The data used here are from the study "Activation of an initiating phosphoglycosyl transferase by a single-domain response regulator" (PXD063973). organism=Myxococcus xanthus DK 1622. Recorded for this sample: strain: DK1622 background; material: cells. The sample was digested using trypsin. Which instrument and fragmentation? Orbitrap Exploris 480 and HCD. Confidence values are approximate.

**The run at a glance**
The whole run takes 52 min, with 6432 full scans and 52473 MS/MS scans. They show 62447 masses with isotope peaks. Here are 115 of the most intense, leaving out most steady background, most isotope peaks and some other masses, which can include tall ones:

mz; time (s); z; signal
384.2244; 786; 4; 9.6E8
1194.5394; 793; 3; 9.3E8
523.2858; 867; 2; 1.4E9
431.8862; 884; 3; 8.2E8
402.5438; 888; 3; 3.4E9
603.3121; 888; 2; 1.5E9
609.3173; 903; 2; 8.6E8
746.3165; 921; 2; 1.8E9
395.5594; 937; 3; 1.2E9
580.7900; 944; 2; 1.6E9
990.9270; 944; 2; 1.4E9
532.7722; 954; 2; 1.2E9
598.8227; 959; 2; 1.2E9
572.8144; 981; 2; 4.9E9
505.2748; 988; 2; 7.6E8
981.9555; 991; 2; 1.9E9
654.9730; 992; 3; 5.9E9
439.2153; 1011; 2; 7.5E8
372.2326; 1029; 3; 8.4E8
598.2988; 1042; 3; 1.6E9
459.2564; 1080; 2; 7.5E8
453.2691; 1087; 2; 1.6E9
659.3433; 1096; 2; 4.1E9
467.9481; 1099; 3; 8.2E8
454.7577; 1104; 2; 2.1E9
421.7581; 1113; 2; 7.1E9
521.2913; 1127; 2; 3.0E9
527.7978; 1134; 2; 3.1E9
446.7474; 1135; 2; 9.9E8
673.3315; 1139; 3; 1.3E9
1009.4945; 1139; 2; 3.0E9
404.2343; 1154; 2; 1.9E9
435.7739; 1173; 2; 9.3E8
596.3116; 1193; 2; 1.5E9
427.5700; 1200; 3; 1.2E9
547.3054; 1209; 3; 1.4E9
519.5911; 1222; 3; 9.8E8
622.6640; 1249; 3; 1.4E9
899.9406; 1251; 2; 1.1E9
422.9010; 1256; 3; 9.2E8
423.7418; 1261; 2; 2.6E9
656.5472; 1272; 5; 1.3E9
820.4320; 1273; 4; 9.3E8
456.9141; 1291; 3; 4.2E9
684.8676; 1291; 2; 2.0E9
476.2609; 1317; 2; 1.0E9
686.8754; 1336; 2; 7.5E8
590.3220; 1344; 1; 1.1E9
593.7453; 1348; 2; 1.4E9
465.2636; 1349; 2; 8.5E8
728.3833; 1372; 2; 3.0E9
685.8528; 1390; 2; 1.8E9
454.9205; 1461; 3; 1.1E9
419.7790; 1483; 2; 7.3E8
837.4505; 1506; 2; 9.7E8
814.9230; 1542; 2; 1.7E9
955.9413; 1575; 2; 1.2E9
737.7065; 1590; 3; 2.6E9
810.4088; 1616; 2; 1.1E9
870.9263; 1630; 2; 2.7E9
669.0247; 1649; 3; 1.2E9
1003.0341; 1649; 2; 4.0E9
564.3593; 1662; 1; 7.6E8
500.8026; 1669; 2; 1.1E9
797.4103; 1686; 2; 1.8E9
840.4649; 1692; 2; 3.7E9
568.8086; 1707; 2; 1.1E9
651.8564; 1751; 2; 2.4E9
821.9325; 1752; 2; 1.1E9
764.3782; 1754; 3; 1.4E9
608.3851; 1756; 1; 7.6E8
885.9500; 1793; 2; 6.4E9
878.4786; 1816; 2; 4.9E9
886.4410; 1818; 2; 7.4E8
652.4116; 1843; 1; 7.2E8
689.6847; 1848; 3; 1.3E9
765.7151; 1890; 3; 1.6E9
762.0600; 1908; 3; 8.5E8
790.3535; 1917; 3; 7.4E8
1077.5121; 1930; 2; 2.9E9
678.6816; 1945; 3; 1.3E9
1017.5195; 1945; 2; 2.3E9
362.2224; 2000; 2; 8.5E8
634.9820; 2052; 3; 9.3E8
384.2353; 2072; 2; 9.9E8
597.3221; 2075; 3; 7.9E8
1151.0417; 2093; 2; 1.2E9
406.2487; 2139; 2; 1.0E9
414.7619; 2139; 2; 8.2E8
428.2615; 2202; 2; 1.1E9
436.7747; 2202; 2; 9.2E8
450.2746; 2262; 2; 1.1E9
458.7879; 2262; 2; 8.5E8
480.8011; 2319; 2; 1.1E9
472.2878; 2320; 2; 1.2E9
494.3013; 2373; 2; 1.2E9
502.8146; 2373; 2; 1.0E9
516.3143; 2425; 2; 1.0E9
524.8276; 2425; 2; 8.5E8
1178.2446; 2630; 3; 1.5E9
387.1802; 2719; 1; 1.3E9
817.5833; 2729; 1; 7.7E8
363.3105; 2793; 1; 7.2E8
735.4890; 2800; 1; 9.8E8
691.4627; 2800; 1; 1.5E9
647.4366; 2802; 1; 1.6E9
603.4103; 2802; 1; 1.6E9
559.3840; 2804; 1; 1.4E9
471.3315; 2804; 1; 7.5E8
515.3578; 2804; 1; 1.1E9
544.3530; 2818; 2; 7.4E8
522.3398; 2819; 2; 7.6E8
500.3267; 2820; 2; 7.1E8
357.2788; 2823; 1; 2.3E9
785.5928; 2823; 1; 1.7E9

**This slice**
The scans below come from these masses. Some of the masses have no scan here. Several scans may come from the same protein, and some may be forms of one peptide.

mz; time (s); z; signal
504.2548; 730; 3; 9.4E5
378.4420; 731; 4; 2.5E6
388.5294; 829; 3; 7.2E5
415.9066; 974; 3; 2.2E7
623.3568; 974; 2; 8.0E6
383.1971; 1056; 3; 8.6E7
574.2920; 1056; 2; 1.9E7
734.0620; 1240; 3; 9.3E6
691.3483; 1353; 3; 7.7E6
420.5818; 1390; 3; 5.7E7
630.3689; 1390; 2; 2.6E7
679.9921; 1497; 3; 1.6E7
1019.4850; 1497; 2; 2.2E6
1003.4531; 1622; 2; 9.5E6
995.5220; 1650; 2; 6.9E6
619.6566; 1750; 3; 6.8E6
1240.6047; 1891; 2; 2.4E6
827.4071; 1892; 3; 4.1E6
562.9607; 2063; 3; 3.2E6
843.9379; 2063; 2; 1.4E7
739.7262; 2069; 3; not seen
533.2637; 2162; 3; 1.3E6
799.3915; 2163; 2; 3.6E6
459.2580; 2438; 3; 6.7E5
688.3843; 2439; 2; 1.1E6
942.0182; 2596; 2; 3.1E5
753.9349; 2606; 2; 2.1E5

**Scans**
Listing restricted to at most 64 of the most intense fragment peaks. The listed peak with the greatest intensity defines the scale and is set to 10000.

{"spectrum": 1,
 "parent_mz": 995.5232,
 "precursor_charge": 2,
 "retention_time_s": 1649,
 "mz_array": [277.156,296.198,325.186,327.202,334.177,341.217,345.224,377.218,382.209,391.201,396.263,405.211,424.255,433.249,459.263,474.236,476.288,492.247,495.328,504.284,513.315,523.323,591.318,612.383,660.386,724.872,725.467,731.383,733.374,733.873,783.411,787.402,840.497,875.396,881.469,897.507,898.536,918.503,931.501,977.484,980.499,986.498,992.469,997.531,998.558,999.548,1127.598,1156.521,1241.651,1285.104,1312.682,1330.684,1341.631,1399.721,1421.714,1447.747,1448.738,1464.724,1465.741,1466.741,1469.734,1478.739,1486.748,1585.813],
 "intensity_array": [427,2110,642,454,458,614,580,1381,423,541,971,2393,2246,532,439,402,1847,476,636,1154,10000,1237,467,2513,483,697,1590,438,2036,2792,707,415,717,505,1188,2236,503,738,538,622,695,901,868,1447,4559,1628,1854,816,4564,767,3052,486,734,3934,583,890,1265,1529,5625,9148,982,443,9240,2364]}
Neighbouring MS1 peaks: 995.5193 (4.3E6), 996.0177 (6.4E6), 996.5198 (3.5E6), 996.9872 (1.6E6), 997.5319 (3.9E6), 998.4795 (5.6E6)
Assignment: AGLYVSSANETGDIVPAVAR
Probability: 0.90
From: Esterase (MXAN_6056, Q1CZI2)
Peak identities: 345.224 -> y3, 513.315 -> y5, 612.383 -> y6, 725.467 -> y7, 840.497 -> y8, 897.507 -> y9, 998.558 -> y10, 1127.598 -> y11, 1241.651 -> y12, 1312.682 -> y13, 1399.721 -> y14, 1486.748 -> y15, 1585.813 -> y16, 931.501 -> y18^2, 405.211 -> b4, 504.284 -> b5, 591.318 -> b6, 992.469 -> b10, 1469.734 -> y15-NH3, 731.383 -> b8-H2O, 377.218 -> a4, 476.288 -> a5, 986.498 -> prec-H2O^2, 277.156 -> int. LY, 334.177 -> int. GLY

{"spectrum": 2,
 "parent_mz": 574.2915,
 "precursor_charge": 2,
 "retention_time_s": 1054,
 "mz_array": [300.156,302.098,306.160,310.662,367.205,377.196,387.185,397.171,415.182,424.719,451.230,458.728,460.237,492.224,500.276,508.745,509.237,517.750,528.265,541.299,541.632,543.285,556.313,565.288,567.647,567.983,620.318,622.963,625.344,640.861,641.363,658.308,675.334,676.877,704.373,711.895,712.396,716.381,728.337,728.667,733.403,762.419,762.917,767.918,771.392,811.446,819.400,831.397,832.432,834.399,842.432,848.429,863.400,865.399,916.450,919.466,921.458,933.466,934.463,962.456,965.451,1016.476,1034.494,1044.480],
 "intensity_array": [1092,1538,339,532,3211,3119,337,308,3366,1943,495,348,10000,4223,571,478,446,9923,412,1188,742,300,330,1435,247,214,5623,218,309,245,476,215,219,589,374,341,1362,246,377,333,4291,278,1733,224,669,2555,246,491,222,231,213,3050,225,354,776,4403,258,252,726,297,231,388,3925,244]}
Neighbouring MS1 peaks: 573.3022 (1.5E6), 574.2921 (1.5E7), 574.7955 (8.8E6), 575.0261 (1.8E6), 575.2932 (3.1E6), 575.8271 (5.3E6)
Assignment: IDADLKDAMR
Probability: 0.99
From: GatB/Yqey domain protein (MXAN_5202, Q1D1W8)
Peak identities: 306.160 -> y2, 377.196 -> y3, 492.224 -> y4, 620.318 -> y5, 310.662 -> y5^2, 733.403 -> y6, 367.205 -> y6^2, 848.429 -> y7, 424.719 -> y7^2, 919.466 -> y8, 460.237 -> y8^2, 1034.494 -> y9, 517.750 -> y9^2, 300.156 -> b3, 415.182 -> b4, 528.265 -> b5, 771.392 -> b7, 842.432 -> b8, 716.381 -> y6-NH3, 831.397 -> y7-NH3, 451.230 -> y8-H2O^2, 1016.476 -> y9-H2O, 508.745 -> y9-H2O^2, 509.237 -> y9-NH3^2, 397.171 -> b4-H2O, 387.185 -> a4, 565.288 -> prec-H2O^2, 302.098 -> int. DAD

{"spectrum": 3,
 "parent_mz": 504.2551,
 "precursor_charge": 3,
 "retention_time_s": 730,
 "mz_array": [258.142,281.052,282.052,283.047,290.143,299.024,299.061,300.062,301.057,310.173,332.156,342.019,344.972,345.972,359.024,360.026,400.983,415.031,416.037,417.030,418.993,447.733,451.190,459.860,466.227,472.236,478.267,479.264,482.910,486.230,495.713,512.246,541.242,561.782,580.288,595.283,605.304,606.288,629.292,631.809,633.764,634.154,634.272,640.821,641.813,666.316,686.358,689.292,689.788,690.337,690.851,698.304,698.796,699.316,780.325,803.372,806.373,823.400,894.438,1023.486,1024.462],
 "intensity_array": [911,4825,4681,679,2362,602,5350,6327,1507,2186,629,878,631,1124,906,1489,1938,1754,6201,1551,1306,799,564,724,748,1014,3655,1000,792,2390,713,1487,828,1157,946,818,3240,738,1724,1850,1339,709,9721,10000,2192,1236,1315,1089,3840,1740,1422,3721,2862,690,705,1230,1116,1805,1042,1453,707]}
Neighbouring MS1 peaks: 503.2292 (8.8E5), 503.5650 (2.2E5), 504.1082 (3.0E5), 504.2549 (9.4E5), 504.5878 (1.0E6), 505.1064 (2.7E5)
Assignment: MVASVEAHAHPAYK
Probability: 0.99
From: Oxidoreductase, 2-nitropropane dioxygenase family (MXAN_0483, Q1DF20)
Peak identities: 310.173 -> y2, 478.267 -> y4, 686.358 -> y6, 894.438 -> y8, 447.733 -> y8^2, 1023.486 -> y9, 512.246 -> y9^2, 561.782 -> y10^2, 605.304 -> y11^2, 640.821 -> y12^2, 631.809 -> y12-H2O^2, 258.142 -> int. VAS

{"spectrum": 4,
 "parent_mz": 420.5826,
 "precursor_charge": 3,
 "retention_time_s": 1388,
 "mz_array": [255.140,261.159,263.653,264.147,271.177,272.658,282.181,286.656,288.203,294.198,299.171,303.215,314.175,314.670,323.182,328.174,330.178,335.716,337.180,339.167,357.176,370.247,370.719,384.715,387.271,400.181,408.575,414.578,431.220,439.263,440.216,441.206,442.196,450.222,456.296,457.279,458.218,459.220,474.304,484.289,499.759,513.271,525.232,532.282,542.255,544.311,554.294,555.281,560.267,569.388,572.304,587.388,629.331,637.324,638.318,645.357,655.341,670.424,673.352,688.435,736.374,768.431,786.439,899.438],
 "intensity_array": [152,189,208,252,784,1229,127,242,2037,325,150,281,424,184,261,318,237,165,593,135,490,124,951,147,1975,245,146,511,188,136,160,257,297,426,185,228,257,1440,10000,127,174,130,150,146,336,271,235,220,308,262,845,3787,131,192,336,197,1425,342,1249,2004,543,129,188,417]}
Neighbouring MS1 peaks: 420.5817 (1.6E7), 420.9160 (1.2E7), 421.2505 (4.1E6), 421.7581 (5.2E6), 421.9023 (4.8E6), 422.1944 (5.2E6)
Assignment: SKNELTLSVLR
Probability: 0.99
From: GatB/Yqey domain protein (MXAN_5202, Q1D1W8)
Peak identities: 288.203 -> y2, 387.271 -> y3, 474.304 -> y4, 587.388 -> y5, 294.198 -> y5^2, 688.435 -> y6, 330.178 -> b3, 459.220 -> b4, 572.304 -> b5, 286.656 -> b5^2, 673.352 -> b6, 337.180 -> b6^2, 786.439 -> b7, 271.177 -> y2-NH3, 370.247 -> y3-NH3, 456.296 -> y4-H2O, 457.279 -> y4-NH3, 670.424 -> y6-H2O, 335.716 -> y6-H2O^2, 441.206 -> b4-H2O, 442.196 -> b4-NH3, 554.294 -> b5-H2O, 555.281 -> b5-NH3, 655.341 -> b6-H2O, 328.174 -> b6-H2O^2, 768.431 -> b7-H2O, 384.715 -> b7-H2O^2, 544.311 -> a5, 645.357 -> a6, 414.578 -> prec-H2O^3, 339.167 -> int. NEL-H2O, 357.176 -> int. NEL

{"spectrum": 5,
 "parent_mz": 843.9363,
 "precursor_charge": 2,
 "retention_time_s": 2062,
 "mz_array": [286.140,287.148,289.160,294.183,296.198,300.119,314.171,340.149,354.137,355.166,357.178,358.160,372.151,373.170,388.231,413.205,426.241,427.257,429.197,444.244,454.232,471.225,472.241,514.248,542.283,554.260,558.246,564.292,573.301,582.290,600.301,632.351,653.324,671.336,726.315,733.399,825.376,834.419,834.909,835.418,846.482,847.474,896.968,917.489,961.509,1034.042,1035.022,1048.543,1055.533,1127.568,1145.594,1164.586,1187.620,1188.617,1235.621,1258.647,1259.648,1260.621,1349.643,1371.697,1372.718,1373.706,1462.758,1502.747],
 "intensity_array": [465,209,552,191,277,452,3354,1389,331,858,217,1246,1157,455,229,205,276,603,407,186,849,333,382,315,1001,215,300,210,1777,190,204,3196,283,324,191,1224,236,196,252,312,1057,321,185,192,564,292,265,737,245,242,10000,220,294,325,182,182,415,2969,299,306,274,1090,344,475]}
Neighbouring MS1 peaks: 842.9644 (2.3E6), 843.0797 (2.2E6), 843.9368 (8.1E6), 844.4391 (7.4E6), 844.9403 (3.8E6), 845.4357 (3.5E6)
Assignment: AIELDPSDLTPFVNR
Probability: 0.99
From: Tetratricopeptide repeat protein (MXAN_2461, Q1D9J2)
Peak identities: 289.160 -> y2, 388.231 -> y3, 632.351 -> y5, 733.399 -> y6, 846.482 -> y7, 961.509 -> y8, 1048.543 -> y9, 1145.594 -> y10, 573.301 -> y10^2, 1260.621 -> y11, 1373.706 -> y12, 1502.747 -> y13, 314.171 -> b3, 427.257 -> b4, 542.283 -> b5, 1055.533 -> b10, 564.292 -> y10-H2O^2, 835.418 -> prec-NH3^2, 300.119 -> int. DPS, 340.149 -> int. ELD-H2O, 358.160 -> int. ELD, 413.205 -> int. LDPS, 514.248 -> int. PSDLT

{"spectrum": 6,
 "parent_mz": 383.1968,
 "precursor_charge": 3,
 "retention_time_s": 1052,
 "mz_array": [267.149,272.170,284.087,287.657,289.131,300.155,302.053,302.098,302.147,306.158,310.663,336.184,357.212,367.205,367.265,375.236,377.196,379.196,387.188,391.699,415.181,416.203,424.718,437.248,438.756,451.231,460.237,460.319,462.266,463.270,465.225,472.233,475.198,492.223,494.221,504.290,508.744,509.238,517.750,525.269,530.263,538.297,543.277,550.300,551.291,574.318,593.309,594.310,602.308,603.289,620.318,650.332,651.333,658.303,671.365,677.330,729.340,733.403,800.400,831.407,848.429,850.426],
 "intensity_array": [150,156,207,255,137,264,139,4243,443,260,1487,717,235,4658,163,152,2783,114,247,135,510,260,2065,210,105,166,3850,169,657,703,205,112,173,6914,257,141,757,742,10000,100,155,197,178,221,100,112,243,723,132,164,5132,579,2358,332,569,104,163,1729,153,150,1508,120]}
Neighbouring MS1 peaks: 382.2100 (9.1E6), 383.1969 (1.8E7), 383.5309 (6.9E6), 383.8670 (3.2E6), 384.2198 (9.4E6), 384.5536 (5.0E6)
Same neutral mass as scan 2, in a different charge state and at about the same time. The peaks in common include that scan's y5, y5^2, y6, y6^2, y7, y7^2, y8^2 and y9^2.
Assignment: IDADLKDAMR
Probability: 0.99
From: GatB/Yqey domain protein (MXAN_5202, Q1D1W8)
Peak identities: 306.158 -> y2, 377.196 -> y3, 492.223 -> y4, 620.318 -> y5, 310.663 -> y5^2, 733.403 -> y6, 367.205 -> y6^2, 848.429 -> y7, 424.718 -> y7^2, 460.237 -> y8^2, 517.750 -> y9^2, 300.155 -> b3, 415.181 -> b4, 289.131 -> y2-NH3, 475.198 -> y4-NH3, 602.308 -> y5-H2O, 603.289 -> y5-NH3, 302.147 -> y5-NH3^2, 831.407 -> y7-NH3, 416.203 -> y7-NH3^2, 451.231 -> y8-H2O^2, 508.744 -> y9-H2O^2, 509.238 -> y9-NH3^2, 387.188 -> a4, 302.098 -> int. DAD, 357.212 -> int. DLK
Likely co-fragmented peptide: LGMSSLR (2+), giving 375.236 -> y3, 462.266 -> y4, 593.309 -> y5, 650.332 -> y6

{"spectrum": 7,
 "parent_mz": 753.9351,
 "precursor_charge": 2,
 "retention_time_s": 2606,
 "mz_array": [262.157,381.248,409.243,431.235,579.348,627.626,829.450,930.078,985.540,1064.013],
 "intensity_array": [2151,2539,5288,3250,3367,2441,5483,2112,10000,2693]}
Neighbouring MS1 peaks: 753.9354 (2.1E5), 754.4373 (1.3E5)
Assignment: [Gln->pyro-Glu]-QALLLGVDGLIAQGR
Probability: 0.90
From: Oxidoreductase, 2-nitropropane dioxygenase family (MXAN_0483, Q1DF20)
Peak identities: 431.235 -> y4, 829.450 -> y8, 985.540 -> y10, 409.243 -> b4, 579.348 -> b6, 381.248 -> a4

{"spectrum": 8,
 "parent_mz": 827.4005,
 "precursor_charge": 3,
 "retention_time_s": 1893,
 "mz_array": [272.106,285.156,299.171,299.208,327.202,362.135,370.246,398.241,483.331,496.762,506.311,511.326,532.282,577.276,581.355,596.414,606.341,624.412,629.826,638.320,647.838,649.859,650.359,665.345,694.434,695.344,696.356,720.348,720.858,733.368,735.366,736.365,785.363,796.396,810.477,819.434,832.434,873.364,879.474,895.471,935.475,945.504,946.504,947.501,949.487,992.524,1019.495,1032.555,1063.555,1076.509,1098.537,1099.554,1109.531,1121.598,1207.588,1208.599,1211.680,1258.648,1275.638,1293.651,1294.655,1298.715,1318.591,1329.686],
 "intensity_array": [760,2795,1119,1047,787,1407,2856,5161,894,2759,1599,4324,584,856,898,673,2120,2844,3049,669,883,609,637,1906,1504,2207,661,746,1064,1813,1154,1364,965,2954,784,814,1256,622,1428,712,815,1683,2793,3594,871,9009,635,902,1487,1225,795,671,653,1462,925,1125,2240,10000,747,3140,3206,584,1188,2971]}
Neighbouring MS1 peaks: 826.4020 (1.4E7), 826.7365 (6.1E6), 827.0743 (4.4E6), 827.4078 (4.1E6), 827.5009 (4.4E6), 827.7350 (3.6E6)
Assignment: DMTGPTTVASDLEVAPVTGGSATFR
Probability: 0.90
From: Esterase (MXAN_6056, Q1CZI2)
Peak identities: 638.320 -> y6, 695.344 -> y7, 796.396 -> y8, 895.471 -> y9, 992.524 -> y10, 496.762 -> y10^2, 1063.555 -> y11, 532.282 -> y11^2, 1318.591 -> b13, 785.363 -> b8-H2O

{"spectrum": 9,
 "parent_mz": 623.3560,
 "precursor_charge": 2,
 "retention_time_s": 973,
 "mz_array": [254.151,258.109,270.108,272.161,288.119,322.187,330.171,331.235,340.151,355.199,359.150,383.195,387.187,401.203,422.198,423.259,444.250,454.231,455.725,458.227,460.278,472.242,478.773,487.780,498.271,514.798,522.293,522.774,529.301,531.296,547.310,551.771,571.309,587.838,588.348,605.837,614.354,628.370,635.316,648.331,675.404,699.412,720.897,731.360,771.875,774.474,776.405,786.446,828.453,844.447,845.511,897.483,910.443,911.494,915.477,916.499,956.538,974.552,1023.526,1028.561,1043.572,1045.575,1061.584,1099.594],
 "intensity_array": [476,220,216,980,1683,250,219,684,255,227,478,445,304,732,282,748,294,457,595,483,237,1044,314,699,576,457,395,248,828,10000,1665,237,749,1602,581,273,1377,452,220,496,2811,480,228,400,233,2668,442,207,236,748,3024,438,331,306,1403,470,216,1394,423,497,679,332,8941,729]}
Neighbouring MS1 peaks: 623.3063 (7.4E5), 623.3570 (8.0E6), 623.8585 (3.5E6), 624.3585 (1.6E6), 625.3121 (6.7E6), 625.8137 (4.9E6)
Assignment: AISEAVKSELAK
Probability: 0.99
From: GatB/Yqey domain protein (MXAN_5202, Q1D1W8)
Peak identities: 331.235 -> y3, 460.278 -> y4, 547.310 -> y5, 675.404 -> y6, 774.474 -> y7, 845.511 -> y8, 423.259 -> y8^2, 974.552 -> y9, 487.780 -> y9^2, 1061.584 -> y10, 531.296 -> y10^2, 587.838 -> y11^2, 272.161 -> b3, 401.203 -> b4, 472.242 -> b5, 571.309 -> b6, 915.477 -> b9, 1028.561 -> b10, 1099.594 -> b11, 529.301 -> y5-H2O, 956.538 -> y9-H2O, 478.773 -> y9-H2O^2, 1043.572 -> y10-H2O, 522.293 -> y10-H2O^2, 254.151 -> b3-H2O, 383.195 -> b4-H2O, 454.231 -> b5-H2O, 614.354 -> prec-H2O^2, 270.108 -> int. SEA-H2O, 288.119 -> int. SEA, 387.187 -> int. SEAV

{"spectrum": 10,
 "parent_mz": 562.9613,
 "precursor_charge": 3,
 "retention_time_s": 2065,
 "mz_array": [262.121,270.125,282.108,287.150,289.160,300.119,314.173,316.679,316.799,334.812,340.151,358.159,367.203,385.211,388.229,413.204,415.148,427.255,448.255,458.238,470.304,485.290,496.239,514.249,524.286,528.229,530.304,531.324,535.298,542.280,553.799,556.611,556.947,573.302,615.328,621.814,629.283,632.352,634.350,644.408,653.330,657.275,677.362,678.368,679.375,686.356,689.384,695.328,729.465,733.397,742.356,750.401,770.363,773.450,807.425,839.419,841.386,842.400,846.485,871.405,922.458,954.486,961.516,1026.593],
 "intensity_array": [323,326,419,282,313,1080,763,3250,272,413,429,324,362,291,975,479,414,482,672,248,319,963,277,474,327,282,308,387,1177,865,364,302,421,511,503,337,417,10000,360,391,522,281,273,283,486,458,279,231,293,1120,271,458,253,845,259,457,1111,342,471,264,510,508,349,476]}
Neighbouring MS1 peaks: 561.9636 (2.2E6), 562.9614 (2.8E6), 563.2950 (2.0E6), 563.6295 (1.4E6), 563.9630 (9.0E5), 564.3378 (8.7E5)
Same neutral mass as scan 5, at another charge and at about the same time. Recurring here: that scan's b5, y2, y3, y5, y6, y7, y8 and y10^2.
Assignment: AIELDPSDLTPFVNR
Probability: 0.99
From: Tetratricopeptide repeat protein (MXAN_2461, Q1D9J2)
Peak identities: 289.160 -> y2, 388.229 -> y3, 535.298 -> y4, 632.352 -> y5, 316.679 -> y5^2, 733.397 -> y6, 367.203 -> y6^2, 846.485 -> y7, 961.516 -> y8, 573.302 -> y10^2, 314.173 -> b3, 427.255 -> b4, 542.280 -> b5, 841.386 -> b8, 954.486 -> b9, 615.328 -> y5-NH3, 621.814 -> y11-H2O^2, 282.108 -> int. DPS-H2O, 300.119 -> int. DPS, 340.151 -> int. ELD-H2O, 358.159 -> int. ELD, 413.204 -> int. LDPS, 415.148 -> int. DPSD, 458.238 -> int. PFVN, 514.249 -> int. PSDLT

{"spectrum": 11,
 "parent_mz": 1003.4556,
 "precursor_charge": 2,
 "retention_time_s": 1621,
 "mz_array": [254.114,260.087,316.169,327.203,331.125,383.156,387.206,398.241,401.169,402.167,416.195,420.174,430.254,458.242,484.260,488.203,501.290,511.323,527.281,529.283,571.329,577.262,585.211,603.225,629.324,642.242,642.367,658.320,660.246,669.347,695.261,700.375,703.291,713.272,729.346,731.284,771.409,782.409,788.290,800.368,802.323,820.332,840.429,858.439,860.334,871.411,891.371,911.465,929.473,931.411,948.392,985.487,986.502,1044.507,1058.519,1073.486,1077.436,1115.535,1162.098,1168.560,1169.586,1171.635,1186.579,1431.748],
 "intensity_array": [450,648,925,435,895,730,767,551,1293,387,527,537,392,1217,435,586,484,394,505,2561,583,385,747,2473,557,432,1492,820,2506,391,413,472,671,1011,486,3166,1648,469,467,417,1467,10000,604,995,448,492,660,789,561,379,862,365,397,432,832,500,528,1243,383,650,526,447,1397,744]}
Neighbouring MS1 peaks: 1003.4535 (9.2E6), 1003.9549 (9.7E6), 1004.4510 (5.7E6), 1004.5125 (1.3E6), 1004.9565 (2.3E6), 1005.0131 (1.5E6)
Assignment: MLAAAALESAEGAPSSESDGAA
Probability: 0.99
From: Tetratricopeptide repeat protein (MXAN_2461, Q1D9J2)
Peak identities: 420.174 -> y5, 820.332 -> y9, 891.371 -> y10, 948.392 -> y11, 1077.436 -> y12, 316.169 -> b3, 387.206 -> b4, 458.242 -> b5, 529.283 -> b6, 642.367 -> b7, 771.409 -> b8, 858.439 -> b9, 929.473 -> b10, 1058.519 -> b11, 1115.535 -> b12, 1186.579 -> b13, 402.167 -> y5-H2O, 802.323 -> y9-H2O, 840.429 -> b9-H2O, 911.465 -> b10-H2O, 1168.560 -> b13-H2O, 501.290 -> a6, 260.087 -> int. SDG, 327.203 -> int. LAAA, 331.125 -> int. SDGA, 401.169 -> int. PSSE, 488.203 -> int. PSSES, 603.225 -> int. PSSESD

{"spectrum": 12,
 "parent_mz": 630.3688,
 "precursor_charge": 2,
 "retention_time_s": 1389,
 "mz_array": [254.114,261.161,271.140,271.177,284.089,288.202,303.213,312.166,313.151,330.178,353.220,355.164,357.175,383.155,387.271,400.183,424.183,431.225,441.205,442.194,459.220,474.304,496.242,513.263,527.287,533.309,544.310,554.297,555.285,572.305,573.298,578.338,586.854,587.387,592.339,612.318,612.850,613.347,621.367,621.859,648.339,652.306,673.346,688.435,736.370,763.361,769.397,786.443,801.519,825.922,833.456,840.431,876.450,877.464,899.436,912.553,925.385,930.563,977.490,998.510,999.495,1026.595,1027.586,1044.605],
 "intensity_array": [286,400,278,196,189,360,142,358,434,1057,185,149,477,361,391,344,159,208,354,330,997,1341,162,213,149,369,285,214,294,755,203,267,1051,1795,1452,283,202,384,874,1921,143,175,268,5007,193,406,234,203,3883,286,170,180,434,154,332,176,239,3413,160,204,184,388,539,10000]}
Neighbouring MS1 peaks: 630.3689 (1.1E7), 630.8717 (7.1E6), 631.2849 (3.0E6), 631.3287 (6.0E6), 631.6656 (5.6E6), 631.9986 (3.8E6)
The same neutral mass as scan 4, at another charge and at about the same time. Recurring here: that scan's b5, b6, b7, y2, y3, y4, y5 and y6.
Assignment: SKNELTLSVLR
Probability: 0.99
From: GatB/Yqey domain protein (MXAN_5202, Q1D1W8)
Peak identities: 288.202 -> y2, 387.271 -> y3, 474.304 -> y4, 587.387 -> y5, 688.435 -> y6, 801.519 -> y7, 930.563 -> y8, 1044.605 -> y9, 586.854 -> y10^2, 330.178 -> b3, 459.220 -> b4, 572.305 -> b5, 673.346 -> b6, 786.443 -> b7, 271.177 -> y2-NH3, 912.553 -> y8-H2O, 1026.595 -> y9-H2O, 1027.586 -> y9-NH3, 578.338 -> y10-NH3^2, 312.166 -> b3-H2O, 313.151 -> b3-NH3, 441.205 -> b4-H2O, 442.194 -> b4-NH3, 554.297 -> b5-H2O, 431.225 -> a4, 544.310 -> a5, 621.367 -> prec-H2O^2, 621.859 -> prec-NH3^2, 357.175 -> int. NEL

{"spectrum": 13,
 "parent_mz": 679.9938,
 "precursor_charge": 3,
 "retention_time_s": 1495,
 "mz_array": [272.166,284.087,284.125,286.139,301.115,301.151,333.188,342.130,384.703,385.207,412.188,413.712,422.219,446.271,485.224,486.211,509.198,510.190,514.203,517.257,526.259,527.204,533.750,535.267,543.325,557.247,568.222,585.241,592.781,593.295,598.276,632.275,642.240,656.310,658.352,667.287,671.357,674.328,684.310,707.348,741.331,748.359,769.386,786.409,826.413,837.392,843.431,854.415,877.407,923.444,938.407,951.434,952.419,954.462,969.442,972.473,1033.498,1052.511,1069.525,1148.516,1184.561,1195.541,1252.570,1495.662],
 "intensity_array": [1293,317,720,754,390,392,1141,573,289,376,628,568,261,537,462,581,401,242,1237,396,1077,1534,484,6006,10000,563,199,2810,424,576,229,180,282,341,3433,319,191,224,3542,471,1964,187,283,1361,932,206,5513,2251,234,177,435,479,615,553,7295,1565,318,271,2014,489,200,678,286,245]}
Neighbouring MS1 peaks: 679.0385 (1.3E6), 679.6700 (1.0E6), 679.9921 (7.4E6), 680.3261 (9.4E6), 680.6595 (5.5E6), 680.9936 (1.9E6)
Assignment: DFNHAVGLDPEGQDPLSAR
Probability: 0.99
From: Tetratricopeptide repeat protein (MXAN_2461, Q1D9J2)
Peak identities: 333.188 -> y3, 446.271 -> y4, 543.325 -> y5, 272.166 -> y5^2, 658.352 -> y6, 786.409 -> y7, 843.431 -> y8, 422.219 -> y8^2, 972.473 -> y9, 1069.525 -> y10, 535.267 -> y10^2, 1184.561 -> y11, 592.781 -> y11^2, 514.203 -> b4, 585.241 -> b5, 684.310 -> b6, 741.331 -> b7, 854.415 -> b8, 969.442 -> b9, 485.224 -> b9^2, 533.750 -> b10^2, 1195.541 -> b11, 598.276 -> b11^2, 1252.570 -> b12, 769.386 -> y7-NH3, 384.703 -> y7-H2O^2, 954.462 -> y9-H2O, 526.259 -> y10-H2O^2, 667.287 -> b6-NH3, 837.392 -> b8-NH3, 951.434 -> b9-H2O, 952.419 -> b9-NH3, 486.211 -> a4, 557.247 -> a5, 656.310 -> a6, 284.125 -> int. PEG, 286.139 -> int. GLD, 301.115 -> int. GQD, 342.130 -> int. DPE
Likely co-fragmented peptide: VLDGVEWVNDSK (2+), giving 385.207 -> b4, 748.359 -> y6, 877.407 -> y7, 1033.498 -> y9, 1148.516 -> y10

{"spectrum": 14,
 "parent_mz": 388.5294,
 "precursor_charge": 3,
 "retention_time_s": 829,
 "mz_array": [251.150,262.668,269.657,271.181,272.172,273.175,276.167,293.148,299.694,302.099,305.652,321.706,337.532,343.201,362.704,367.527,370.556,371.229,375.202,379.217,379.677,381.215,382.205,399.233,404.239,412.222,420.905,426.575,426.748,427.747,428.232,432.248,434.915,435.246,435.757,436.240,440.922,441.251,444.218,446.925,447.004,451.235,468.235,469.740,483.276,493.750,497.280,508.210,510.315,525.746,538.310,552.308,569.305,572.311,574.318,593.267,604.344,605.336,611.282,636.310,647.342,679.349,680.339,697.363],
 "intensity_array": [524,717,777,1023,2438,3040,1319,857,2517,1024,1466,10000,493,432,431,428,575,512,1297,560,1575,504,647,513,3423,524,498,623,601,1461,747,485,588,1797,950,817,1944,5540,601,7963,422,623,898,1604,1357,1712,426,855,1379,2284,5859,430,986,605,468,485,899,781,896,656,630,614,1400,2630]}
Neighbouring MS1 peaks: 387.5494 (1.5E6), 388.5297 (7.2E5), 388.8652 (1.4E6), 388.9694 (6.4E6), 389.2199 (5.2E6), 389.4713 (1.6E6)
Compared with scan 6, the neutral mass is about 16.00 Da heavier. Shifted by that mass, divided by the ion's charge: that scan's y4 to 508.210, y5 to 636.310, y6^2 to 375.202, y8^2 to 468.235, y9^2 to 525.746.
Assignment: IDADLKDAM[Oxidation]R
Probability: 0.90
From: GatB/Yqey domain protein (MXAN_5202, Q1D1W8)
Peak identities: 508.210 -> y4, 636.310 -> y5, 375.202 -> y6^2, 468.235 -> y8^2, 525.746 -> y9^2, 444.218 -> y4-CH4SO, 572.311 -> y5-CH4SO, 343.201 -> y6-CH4SO^2, 493.750 -> y9-CH4SO^2

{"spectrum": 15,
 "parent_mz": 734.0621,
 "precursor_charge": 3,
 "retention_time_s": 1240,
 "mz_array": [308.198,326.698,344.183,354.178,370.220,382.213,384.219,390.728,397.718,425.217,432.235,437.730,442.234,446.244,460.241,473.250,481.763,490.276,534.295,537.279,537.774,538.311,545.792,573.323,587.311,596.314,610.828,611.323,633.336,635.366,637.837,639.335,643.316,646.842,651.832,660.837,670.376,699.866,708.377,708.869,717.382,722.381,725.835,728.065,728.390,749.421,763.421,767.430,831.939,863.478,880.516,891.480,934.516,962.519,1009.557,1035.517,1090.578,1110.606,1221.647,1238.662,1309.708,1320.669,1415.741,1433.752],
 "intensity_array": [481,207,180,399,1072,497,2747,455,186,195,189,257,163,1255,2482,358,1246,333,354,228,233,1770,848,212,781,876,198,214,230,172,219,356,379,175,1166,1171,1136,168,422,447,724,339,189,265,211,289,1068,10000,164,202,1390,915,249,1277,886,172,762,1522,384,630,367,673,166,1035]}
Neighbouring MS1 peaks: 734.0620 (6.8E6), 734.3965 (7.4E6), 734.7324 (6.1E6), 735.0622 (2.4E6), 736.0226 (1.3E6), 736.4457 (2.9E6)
Assignment: VNRPAPQQAQTELPPLPESK
Probability: 0.99
From: Integration host factor (BHS09_28230, A0A4Y6DMJ6)
Peak identities: 460.241 -> y4, 573.323 -> y5, 670.376 -> y6, 767.430 -> y7, 384.219 -> y7^2, 880.516 -> y8, 1009.557 -> y9, 1110.606 -> y10, 1238.662 -> y11, 1309.708 -> y12, 831.939 -> y15^2, 370.220 -> b3, 538.311 -> b5, 635.366 -> b6, 763.421 -> b7, 382.213 -> b7^2, 891.480 -> b8, 446.244 -> b8^2, 962.519 -> b9, 481.763 -> b9^2, 1090.578 -> b10, 545.792 -> b10^2, 596.314 -> b11^2, 1320.669 -> b12, 660.837 -> b12^2, 1433.752 -> b13, 717.382 -> b13^2, 442.234 -> y4-H2O, 749.421 -> y7-H2O, 1221.647 -> y11-NH3, 610.828 -> y11-H2O^2, 611.323 -> y11-NH3^2, 646.842 -> y12-NH3^2, 437.730 -> b8-NH3^2, 473.250 -> b9-NH3^2, 537.279 -> b10-NH3^2, 587.311 -> b11-H2O^2, 651.832 -> b12-H2O^2, 1415.741 -> b13-H2O, 708.377 -> b13-H2O^2, 708.869 -> b13-NH3^2, 934.516 -> a9, 728.065 -> prec-H2O^3, 728.390 -> prec-NH3^3, 308.198 -> int. LPP, 344.183 -> int. TEL, 354.178 -> int. PQQ, 425.217 -> int. APQQ, 534.295 -> int. PPLPE

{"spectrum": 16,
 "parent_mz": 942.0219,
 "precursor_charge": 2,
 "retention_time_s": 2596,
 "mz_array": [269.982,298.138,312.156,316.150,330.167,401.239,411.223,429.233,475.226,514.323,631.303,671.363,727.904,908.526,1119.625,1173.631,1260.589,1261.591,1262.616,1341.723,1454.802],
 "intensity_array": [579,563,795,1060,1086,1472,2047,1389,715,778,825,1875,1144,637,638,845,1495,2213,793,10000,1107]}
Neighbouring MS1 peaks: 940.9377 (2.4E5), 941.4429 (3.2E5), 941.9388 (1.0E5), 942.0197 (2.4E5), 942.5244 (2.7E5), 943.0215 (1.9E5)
Assignment: IESVLPAGQIVVELMER
Probability: 0.90
From: Oxidoreductase, 2-nitropropane dioxygenase family (MXAN_0483, Q1DF20)
Peak identities: 1173.631 -> y10, 1341.723 -> y12, 671.363 -> y12^2, 1454.802 -> y13, 727.904 -> y13^2, 330.167 -> b3, 429.233 -> b4, 312.156 -> b3-H2O, 411.223 -> b4-H2O, 401.239 -> a4, 298.138 -> int. ESV-H2O, 316.150 -> int. ESV

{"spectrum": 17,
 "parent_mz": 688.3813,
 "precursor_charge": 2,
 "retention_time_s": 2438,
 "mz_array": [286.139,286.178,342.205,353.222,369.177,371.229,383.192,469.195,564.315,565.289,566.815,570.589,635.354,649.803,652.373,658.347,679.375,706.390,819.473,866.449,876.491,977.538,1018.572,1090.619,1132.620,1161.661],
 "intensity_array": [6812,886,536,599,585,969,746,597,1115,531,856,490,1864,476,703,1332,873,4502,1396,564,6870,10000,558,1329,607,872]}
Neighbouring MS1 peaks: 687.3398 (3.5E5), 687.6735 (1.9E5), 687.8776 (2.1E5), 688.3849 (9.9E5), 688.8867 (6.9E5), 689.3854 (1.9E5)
Assignment: VDALTGLAAFLER
Probability: 0.99
From: Uncharacterized protein (MXAN_1120, Q1DD93)
Peak identities: 564.315 -> y4, 635.354 -> y5, 706.390 -> y6, 819.473 -> y7, 876.491 -> y8, 977.538 -> y9, 1090.619 -> y10, 1161.661 -> y11, 286.139 -> b3, 652.373 -> b7-H2O, 679.375 -> prec-H2O^2, 286.178 -> int. ALT

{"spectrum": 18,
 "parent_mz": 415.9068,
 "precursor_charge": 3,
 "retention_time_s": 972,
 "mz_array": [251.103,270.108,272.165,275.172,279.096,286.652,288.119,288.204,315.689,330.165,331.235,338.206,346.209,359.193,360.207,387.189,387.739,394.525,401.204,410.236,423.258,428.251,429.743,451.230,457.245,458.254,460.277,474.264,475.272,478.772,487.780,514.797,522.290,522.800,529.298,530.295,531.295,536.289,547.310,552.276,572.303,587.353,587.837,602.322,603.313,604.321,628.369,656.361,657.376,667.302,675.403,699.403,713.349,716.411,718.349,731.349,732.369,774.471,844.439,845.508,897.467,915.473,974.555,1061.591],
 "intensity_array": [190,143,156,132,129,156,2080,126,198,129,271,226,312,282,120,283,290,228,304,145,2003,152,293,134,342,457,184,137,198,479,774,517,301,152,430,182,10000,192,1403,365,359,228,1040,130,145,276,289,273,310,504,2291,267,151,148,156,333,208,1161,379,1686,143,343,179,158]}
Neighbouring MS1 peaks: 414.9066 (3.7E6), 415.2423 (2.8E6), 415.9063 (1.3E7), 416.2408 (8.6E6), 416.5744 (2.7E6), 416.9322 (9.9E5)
The same neutral mass as scan 9, at another charge and at about the same time. The peaks in common include that scan's y7, y8, y8^2, y9, y9^2, y10, y10^2 and y11^2.
Assignment: AISEAVKSELAK
Probability: 0.99
From: GatB/Yqey domain protein (MXAN_5202, Q1D1W8)
Peak identities: 331.235 -> y3, 460.277 -> y4, 547.310 -> y5, 675.403 -> y6, 338.206 -> y6^2, 774.471 -> y7, 387.739 -> y7^2, 845.508 -> y8, 423.258 -> y8^2, 974.555 -> y9, 487.780 -> y9^2, 1061.591 -> y10, 531.295 -> y10^2, 587.837 -> y11^2, 401.204 -> b4, 699.403 -> b7, 915.473 -> b9, 529.298 -> y5-H2O, 478.772 -> y9-H2O^2, 522.290 -> y10-H2O^2, 897.467 -> b9-H2O, 270.108 -> int. SEA-H2O, 288.119 -> int. SEA, 330.165 -> int. ISE, 387.189 -> int. SEAV
Likely co-fragmented peptide: AKEVLDIQAGAK (3+), giving 275.172 -> y3, 346.209 -> y4, 428.251 -> b4, 474.264 -> y5, 587.353 -> y6, 656.361 -> b6

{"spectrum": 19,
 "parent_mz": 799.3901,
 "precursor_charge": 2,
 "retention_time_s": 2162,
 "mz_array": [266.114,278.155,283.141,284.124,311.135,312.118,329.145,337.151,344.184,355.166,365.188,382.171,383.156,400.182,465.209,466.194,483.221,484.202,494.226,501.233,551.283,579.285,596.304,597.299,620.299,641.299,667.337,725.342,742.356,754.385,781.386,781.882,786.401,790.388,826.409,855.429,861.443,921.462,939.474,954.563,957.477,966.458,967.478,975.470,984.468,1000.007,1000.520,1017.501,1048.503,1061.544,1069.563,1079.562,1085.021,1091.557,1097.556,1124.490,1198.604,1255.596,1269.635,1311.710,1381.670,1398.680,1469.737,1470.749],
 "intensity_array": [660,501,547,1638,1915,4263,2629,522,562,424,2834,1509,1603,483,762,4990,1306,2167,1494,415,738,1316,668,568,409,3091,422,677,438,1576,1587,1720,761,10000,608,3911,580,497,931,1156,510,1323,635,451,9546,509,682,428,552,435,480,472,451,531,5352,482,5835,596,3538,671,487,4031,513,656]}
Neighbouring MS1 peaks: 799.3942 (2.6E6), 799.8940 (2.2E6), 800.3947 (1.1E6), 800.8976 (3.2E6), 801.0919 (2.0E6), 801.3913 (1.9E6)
Assignment: QAEATIETIFESMK
Probability: 0.99
From: Integration host factor (BHS09_28230, A0A4Y6DMJ6)
Peak identities: 278.155 -> y2, 365.188 -> y3, 494.226 -> y4, 641.299 -> y5, 754.385 -> y6, 855.429 -> y7, 984.468 -> y8, 1097.556 -> y9, 1198.604 -> y10, 1269.635 -> y11, 1398.680 -> y12, 1469.737 -> y13, 329.145 -> b3, 400.182 -> b4, 501.233 -> b5, 957.477 -> b9, 966.458 -> y8-H2O, 1079.562 -> y9-H2O, 1381.670 -> y12-NH3, 311.135 -> b3-H2O, 312.118 -> b3-NH3, 382.171 -> b4-H2O, 383.156 -> b4-NH3, 483.221 -> b5-H2O, 484.202 -> b5-NH3, 596.304 -> b6-H2O, 597.299 -> b6-NH3, 725.342 -> b7-H2O, 826.409 -> b8-H2O, 939.474 -> b9-H2O, 790.388 -> prec-H2O^2, 344.184 -> int. TIE, 1470.749 -> y13+i

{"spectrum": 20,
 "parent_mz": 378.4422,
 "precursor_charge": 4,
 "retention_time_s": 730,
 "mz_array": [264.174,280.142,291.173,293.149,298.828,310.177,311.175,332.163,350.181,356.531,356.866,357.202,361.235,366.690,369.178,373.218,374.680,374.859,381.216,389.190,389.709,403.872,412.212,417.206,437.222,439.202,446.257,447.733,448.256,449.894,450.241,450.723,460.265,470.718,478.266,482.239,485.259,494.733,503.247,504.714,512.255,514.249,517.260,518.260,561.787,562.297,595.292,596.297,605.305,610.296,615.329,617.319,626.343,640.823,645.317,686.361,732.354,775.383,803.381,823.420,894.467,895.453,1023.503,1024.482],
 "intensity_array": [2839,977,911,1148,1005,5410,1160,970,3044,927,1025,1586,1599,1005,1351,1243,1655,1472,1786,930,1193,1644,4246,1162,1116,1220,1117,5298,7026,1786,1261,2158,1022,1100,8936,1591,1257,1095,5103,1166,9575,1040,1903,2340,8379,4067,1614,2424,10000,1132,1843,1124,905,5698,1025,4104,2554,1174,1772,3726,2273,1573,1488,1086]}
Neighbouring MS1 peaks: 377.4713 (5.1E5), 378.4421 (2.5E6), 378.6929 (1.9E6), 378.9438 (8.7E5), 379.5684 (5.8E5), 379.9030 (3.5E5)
The same neutral mass as scan 3, in a different charge state and at about the same time. Recurring here: that scan's y4, y6, y8^2, y9, y9^2, y10^2, y11^2 and y12^2.
Assignment: MVASVEAHAHPAYK
Probability: 0.99
From: Oxidoreductase, 2-nitropropane dioxygenase family (MXAN_0483, Q1DF20)
Peak identities: 310.177 -> y2, 381.216 -> y3, 478.266 -> y4, 615.329 -> y5, 686.361 -> y6, 823.420 -> y7, 412.212 -> y7^2, 894.467 -> y8, 447.733 -> y8^2, 298.828 -> y8^3, 1023.503 -> y9, 512.255 -> y9^2, 561.787 -> y10^2, 374.859 -> y10^3, 605.305 -> y11^2, 403.872 -> y11^3, 640.823 -> y12^2, 389.190 -> b4, 293.149 -> y2-NH3, 503.247 -> y9-H2O^2, 596.297 -> y11-H2O^2, 280.142 -> int. AHA, 332.163 -> int. PAY

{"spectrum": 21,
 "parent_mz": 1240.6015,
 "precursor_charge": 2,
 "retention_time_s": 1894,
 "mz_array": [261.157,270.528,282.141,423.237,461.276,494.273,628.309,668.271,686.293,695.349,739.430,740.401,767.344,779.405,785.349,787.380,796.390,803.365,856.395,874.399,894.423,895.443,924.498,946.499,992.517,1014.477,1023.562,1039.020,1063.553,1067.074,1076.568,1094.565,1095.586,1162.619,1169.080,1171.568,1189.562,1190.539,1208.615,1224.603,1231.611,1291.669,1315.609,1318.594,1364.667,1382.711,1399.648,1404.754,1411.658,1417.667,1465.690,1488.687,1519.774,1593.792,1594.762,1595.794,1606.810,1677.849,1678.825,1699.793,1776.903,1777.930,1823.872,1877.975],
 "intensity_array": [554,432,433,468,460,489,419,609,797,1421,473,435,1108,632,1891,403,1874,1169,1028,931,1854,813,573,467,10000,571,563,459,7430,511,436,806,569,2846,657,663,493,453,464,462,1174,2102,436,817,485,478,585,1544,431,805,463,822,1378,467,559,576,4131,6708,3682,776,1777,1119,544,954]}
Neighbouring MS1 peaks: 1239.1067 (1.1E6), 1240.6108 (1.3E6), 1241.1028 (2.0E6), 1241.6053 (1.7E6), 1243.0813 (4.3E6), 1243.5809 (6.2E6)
The same neutral mass as scan 8, in a different charge state and at about the same time. The peaks in common include scan 8's b13, y7, y8, y10 and y11.
Assignment: DMTGPTTVASDLEVAPVTGGSATFR
Probability: 0.99
From: Esterase (MXAN_6056, Q1CZI2)
Peak identities: 423.237 -> y3, 494.273 -> y4, 695.349 -> y7, 796.390 -> y8, 992.517 -> y10, 1063.553 -> y11, 1162.619 -> y12, 1291.669 -> y13, 1404.754 -> y14, 1519.774 -> y15, 1606.810 -> y16, 1677.849 -> y17, 1776.903 -> y18, 1877.975 -> y19, 803.365 -> b8, 874.399 -> b9, 1189.562 -> b12, 1318.594 -> b13, 1417.667 -> b14, 1488.687 -> b15, 686.293 -> b7-H2O, 785.349 -> b8-H2O, 856.395 -> b9-H2O, 1399.648 -> b14-H2O, 1231.611 -> prec-H2O^2

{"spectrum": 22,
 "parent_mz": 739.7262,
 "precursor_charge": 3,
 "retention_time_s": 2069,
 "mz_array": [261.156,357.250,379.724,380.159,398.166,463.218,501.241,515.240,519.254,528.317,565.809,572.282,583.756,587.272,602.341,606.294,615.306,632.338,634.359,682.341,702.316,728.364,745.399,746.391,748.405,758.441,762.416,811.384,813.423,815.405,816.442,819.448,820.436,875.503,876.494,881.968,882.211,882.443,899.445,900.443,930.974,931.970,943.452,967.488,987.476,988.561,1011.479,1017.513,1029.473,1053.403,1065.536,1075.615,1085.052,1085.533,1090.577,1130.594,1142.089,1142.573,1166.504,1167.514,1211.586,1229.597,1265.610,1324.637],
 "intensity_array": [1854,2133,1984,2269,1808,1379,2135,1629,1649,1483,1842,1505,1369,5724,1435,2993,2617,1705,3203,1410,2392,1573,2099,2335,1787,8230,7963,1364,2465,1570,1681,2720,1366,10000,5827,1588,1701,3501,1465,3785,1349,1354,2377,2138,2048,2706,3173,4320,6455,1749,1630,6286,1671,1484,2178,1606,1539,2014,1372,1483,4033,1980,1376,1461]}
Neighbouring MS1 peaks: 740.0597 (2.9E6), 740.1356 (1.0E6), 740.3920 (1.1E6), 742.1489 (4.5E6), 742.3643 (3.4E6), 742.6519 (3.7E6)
Assignment: ELAEKEEAEISILQNYLPK
Probability: 0.90
From: GatB/Yqey domain protein (MXAN_5202, Q1D1W8)
Peak identities: 357.250 -> y3, 634.359 -> y5, 762.416 -> y6, 875.503 -> y7, 1075.615 -> y9, 900.443 -> b8, 1029.473 -> b9, 515.240 -> b9^2, 1142.573 -> b10, 1229.597 -> b11, 615.306 -> b11^2, 930.974 -> b16^2, 745.399 -> y6-NH3, 682.341 -> b6-H2O, 811.384 -> b7-H2O, 1011.479 -> b9-H2O, 1211.586 -> b11-H2O, 606.294 -> b11-H2O^2, 1324.637 -> b12-H2O

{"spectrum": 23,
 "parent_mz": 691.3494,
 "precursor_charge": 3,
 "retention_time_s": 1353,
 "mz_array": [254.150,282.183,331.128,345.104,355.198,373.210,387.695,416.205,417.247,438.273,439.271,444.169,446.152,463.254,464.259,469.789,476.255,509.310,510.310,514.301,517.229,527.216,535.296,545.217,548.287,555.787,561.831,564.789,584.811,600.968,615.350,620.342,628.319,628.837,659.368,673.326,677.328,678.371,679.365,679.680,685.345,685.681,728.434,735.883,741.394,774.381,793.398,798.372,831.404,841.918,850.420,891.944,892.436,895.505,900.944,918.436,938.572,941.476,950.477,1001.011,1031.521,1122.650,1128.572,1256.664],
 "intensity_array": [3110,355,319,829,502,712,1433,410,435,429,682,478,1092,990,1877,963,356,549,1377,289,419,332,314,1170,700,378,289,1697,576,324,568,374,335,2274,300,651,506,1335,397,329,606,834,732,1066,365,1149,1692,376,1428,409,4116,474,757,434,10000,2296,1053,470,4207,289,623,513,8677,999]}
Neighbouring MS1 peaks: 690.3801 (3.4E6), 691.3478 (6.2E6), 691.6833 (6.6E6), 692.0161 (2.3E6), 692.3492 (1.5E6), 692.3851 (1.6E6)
Assignment: ATVTNDDVKPLSGPEMLER
Probability: 0.99
From: Tetratricopeptide repeat protein (MXAN_2461, Q1D9J2)
Peak identities: 417.247 -> y3, 548.287 -> y4, 677.328 -> y5, 774.381 -> y6, 387.695 -> y6^2, 831.404 -> y7, 416.205 -> y7^2, 918.436 -> y8, 1031.521 -> y9, 1128.572 -> y10, 564.789 -> y10^2, 1256.664 -> y11, 628.837 -> y11^2, 678.371 -> y12^2, 735.883 -> y13^2, 793.398 -> y14^2, 850.420 -> y15^2, 900.944 -> y16^2, 600.968 -> y16^3, 950.477 -> y17^2, 1001.011 -> y18^2, 373.210 -> b4, 555.787 -> y10-H2O^2, 891.944 -> y16-H2O^2, 892.436 -> y16-NH3^2, 941.476 -> y17-H2O^2, 254.150 -> b3-H2O, 355.198 -> b4-H2O, 685.345 -> prec-H2O^3, 345.104 -> int. NDD, 444.169 -> int. NDDV, 446.152 -> int. TNDD, 685.681 -> prec-H2O^3+i

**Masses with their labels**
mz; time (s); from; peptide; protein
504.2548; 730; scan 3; MVASVEAHAHPAYK; Oxidoreductase, 2-nitropropane dioxygenase family (Q1DF20)
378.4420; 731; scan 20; MVASVEAHAHPAYK; Oxidoreductase, 2-nitropropane dioxygenase family (Q1DF20)
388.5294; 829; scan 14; IDADLKDAM[Oxidation]R; GatB/Yqey domain protein (Q1D1W8)
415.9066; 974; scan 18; AISEAVKSELAK; GatB/Yqey domain protein (Q1D1W8)
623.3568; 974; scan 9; AISEAVKSELAK; GatB/Yqey domain protein (Q1D1W8)
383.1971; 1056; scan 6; IDADLKDAMR; GatB/Yqey domain protein (Q1D1W8)
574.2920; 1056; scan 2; IDADLKDAMR; GatB/Yqey domain protein (Q1D1W8)
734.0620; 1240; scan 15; VNRPAPQQAQTELPPLPESK; Integration host factor (A0A4Y6DMJ6)
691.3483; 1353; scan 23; ATVTNDDVKPLSGPEMLER; Tetratricopeptide repeat protein (Q1D9J2)
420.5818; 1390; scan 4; SKNELTLSVLR; GatB/Yqey domain protein (Q1D1W8)
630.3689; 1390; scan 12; SKNELTLSVLR; GatB/Yqey domain protein (Q1D1W8)
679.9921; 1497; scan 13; DFNHAVGLDPEGQDPLSAR; Tetratricopeptide repeat protein (Q1D9J2)
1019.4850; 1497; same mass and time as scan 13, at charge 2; DFNHAVGLDPEGQDPLSAR; Tetratricopeptide repeat protein (Q1D9J2)
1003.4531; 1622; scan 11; MLAAAALESAEGAPSSESDGAA; Tetratricopeptide repeat protein (Q1D9J2)
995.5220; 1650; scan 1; AGLYVSSANETGDIVPAVAR; Esterase (Q1CZI2)
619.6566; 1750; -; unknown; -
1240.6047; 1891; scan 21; DMTGPTTVASDLEVAPVTGGSATFR; Esterase (Q1CZI2)
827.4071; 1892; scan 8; DMTGPTTVASDLEVAPVTGGSATFR; Esterase (Q1CZI2)
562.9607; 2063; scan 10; AIELDPSDLTPFVNR; Tetratricopeptide repeat protein (Q1D9J2)
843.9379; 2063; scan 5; AIELDPSDLTPFVNR; Tetratricopeptide repeat protein (Q1D9J2)
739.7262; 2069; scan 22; ELAEKEEAEISILQNYLPK; GatB/Yqey domain protein (Q1D1W8)
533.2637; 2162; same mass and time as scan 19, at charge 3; QAEATIETIFESMK; Integration host factor (A0A4Y6DMJ6)
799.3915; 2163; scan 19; QAEATIETIFESMK; Integration host factor (A0A4Y6DMJ6)
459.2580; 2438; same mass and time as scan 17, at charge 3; VDALTGLAAFLER; Uncharacterized protein (Q1DD93)
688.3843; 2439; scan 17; VDALTGLAAFLER; Uncharacterized protein (Q1DD93)
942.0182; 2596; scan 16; IESVLPAGQIVVELMER; Oxidoreductase, 2-nitropropane dioxygenase family (Q1DF20)
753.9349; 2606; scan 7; [Gln->pyro-Glu]-QALLLGVDGLIAQGR; Oxidoreductase, 2-nitropropane dioxygenase family (Q1DF20)

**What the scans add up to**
- Scans 1, 8 and 21: 2 peptides of Esterase (MXAN_6056, Q1CZI2). These scans cover residues 121-145 and 222-241 of its 292 residues.
- Scans 2, 4, 6, 9, 12, 14, 18 and 22: 4 peptides of GatB/Yqey domain protein (MXAN_5202, Q1D1W8). These scans cover residues 31-51, 99-117 and 162-173 of its 175 residues.
- Scans 3, 7, 16 and 20: 3 peptides of Oxidoreductase, 2-nitropropane dioxygenase family (MXAN_0483, Q1DF20). These scans cover residues 172-186, 243-256 and 359-375 of its 396 residues.
- Scans 5, 10, 11, 13 and 23: 4 peptides of Tetratricopeptide repeat protein (MXAN_2461, Q1D9J2). These scans cover residues 83-101, 158-172, 188-206 and 209-230 of its 230 residues.
- Scans 15 and 19: 2 peptides of Integration host factor (BHS09_28230, A0A4Y6DMJ6). These scans cover residues 20-33 and 89-108 of its 117 residues.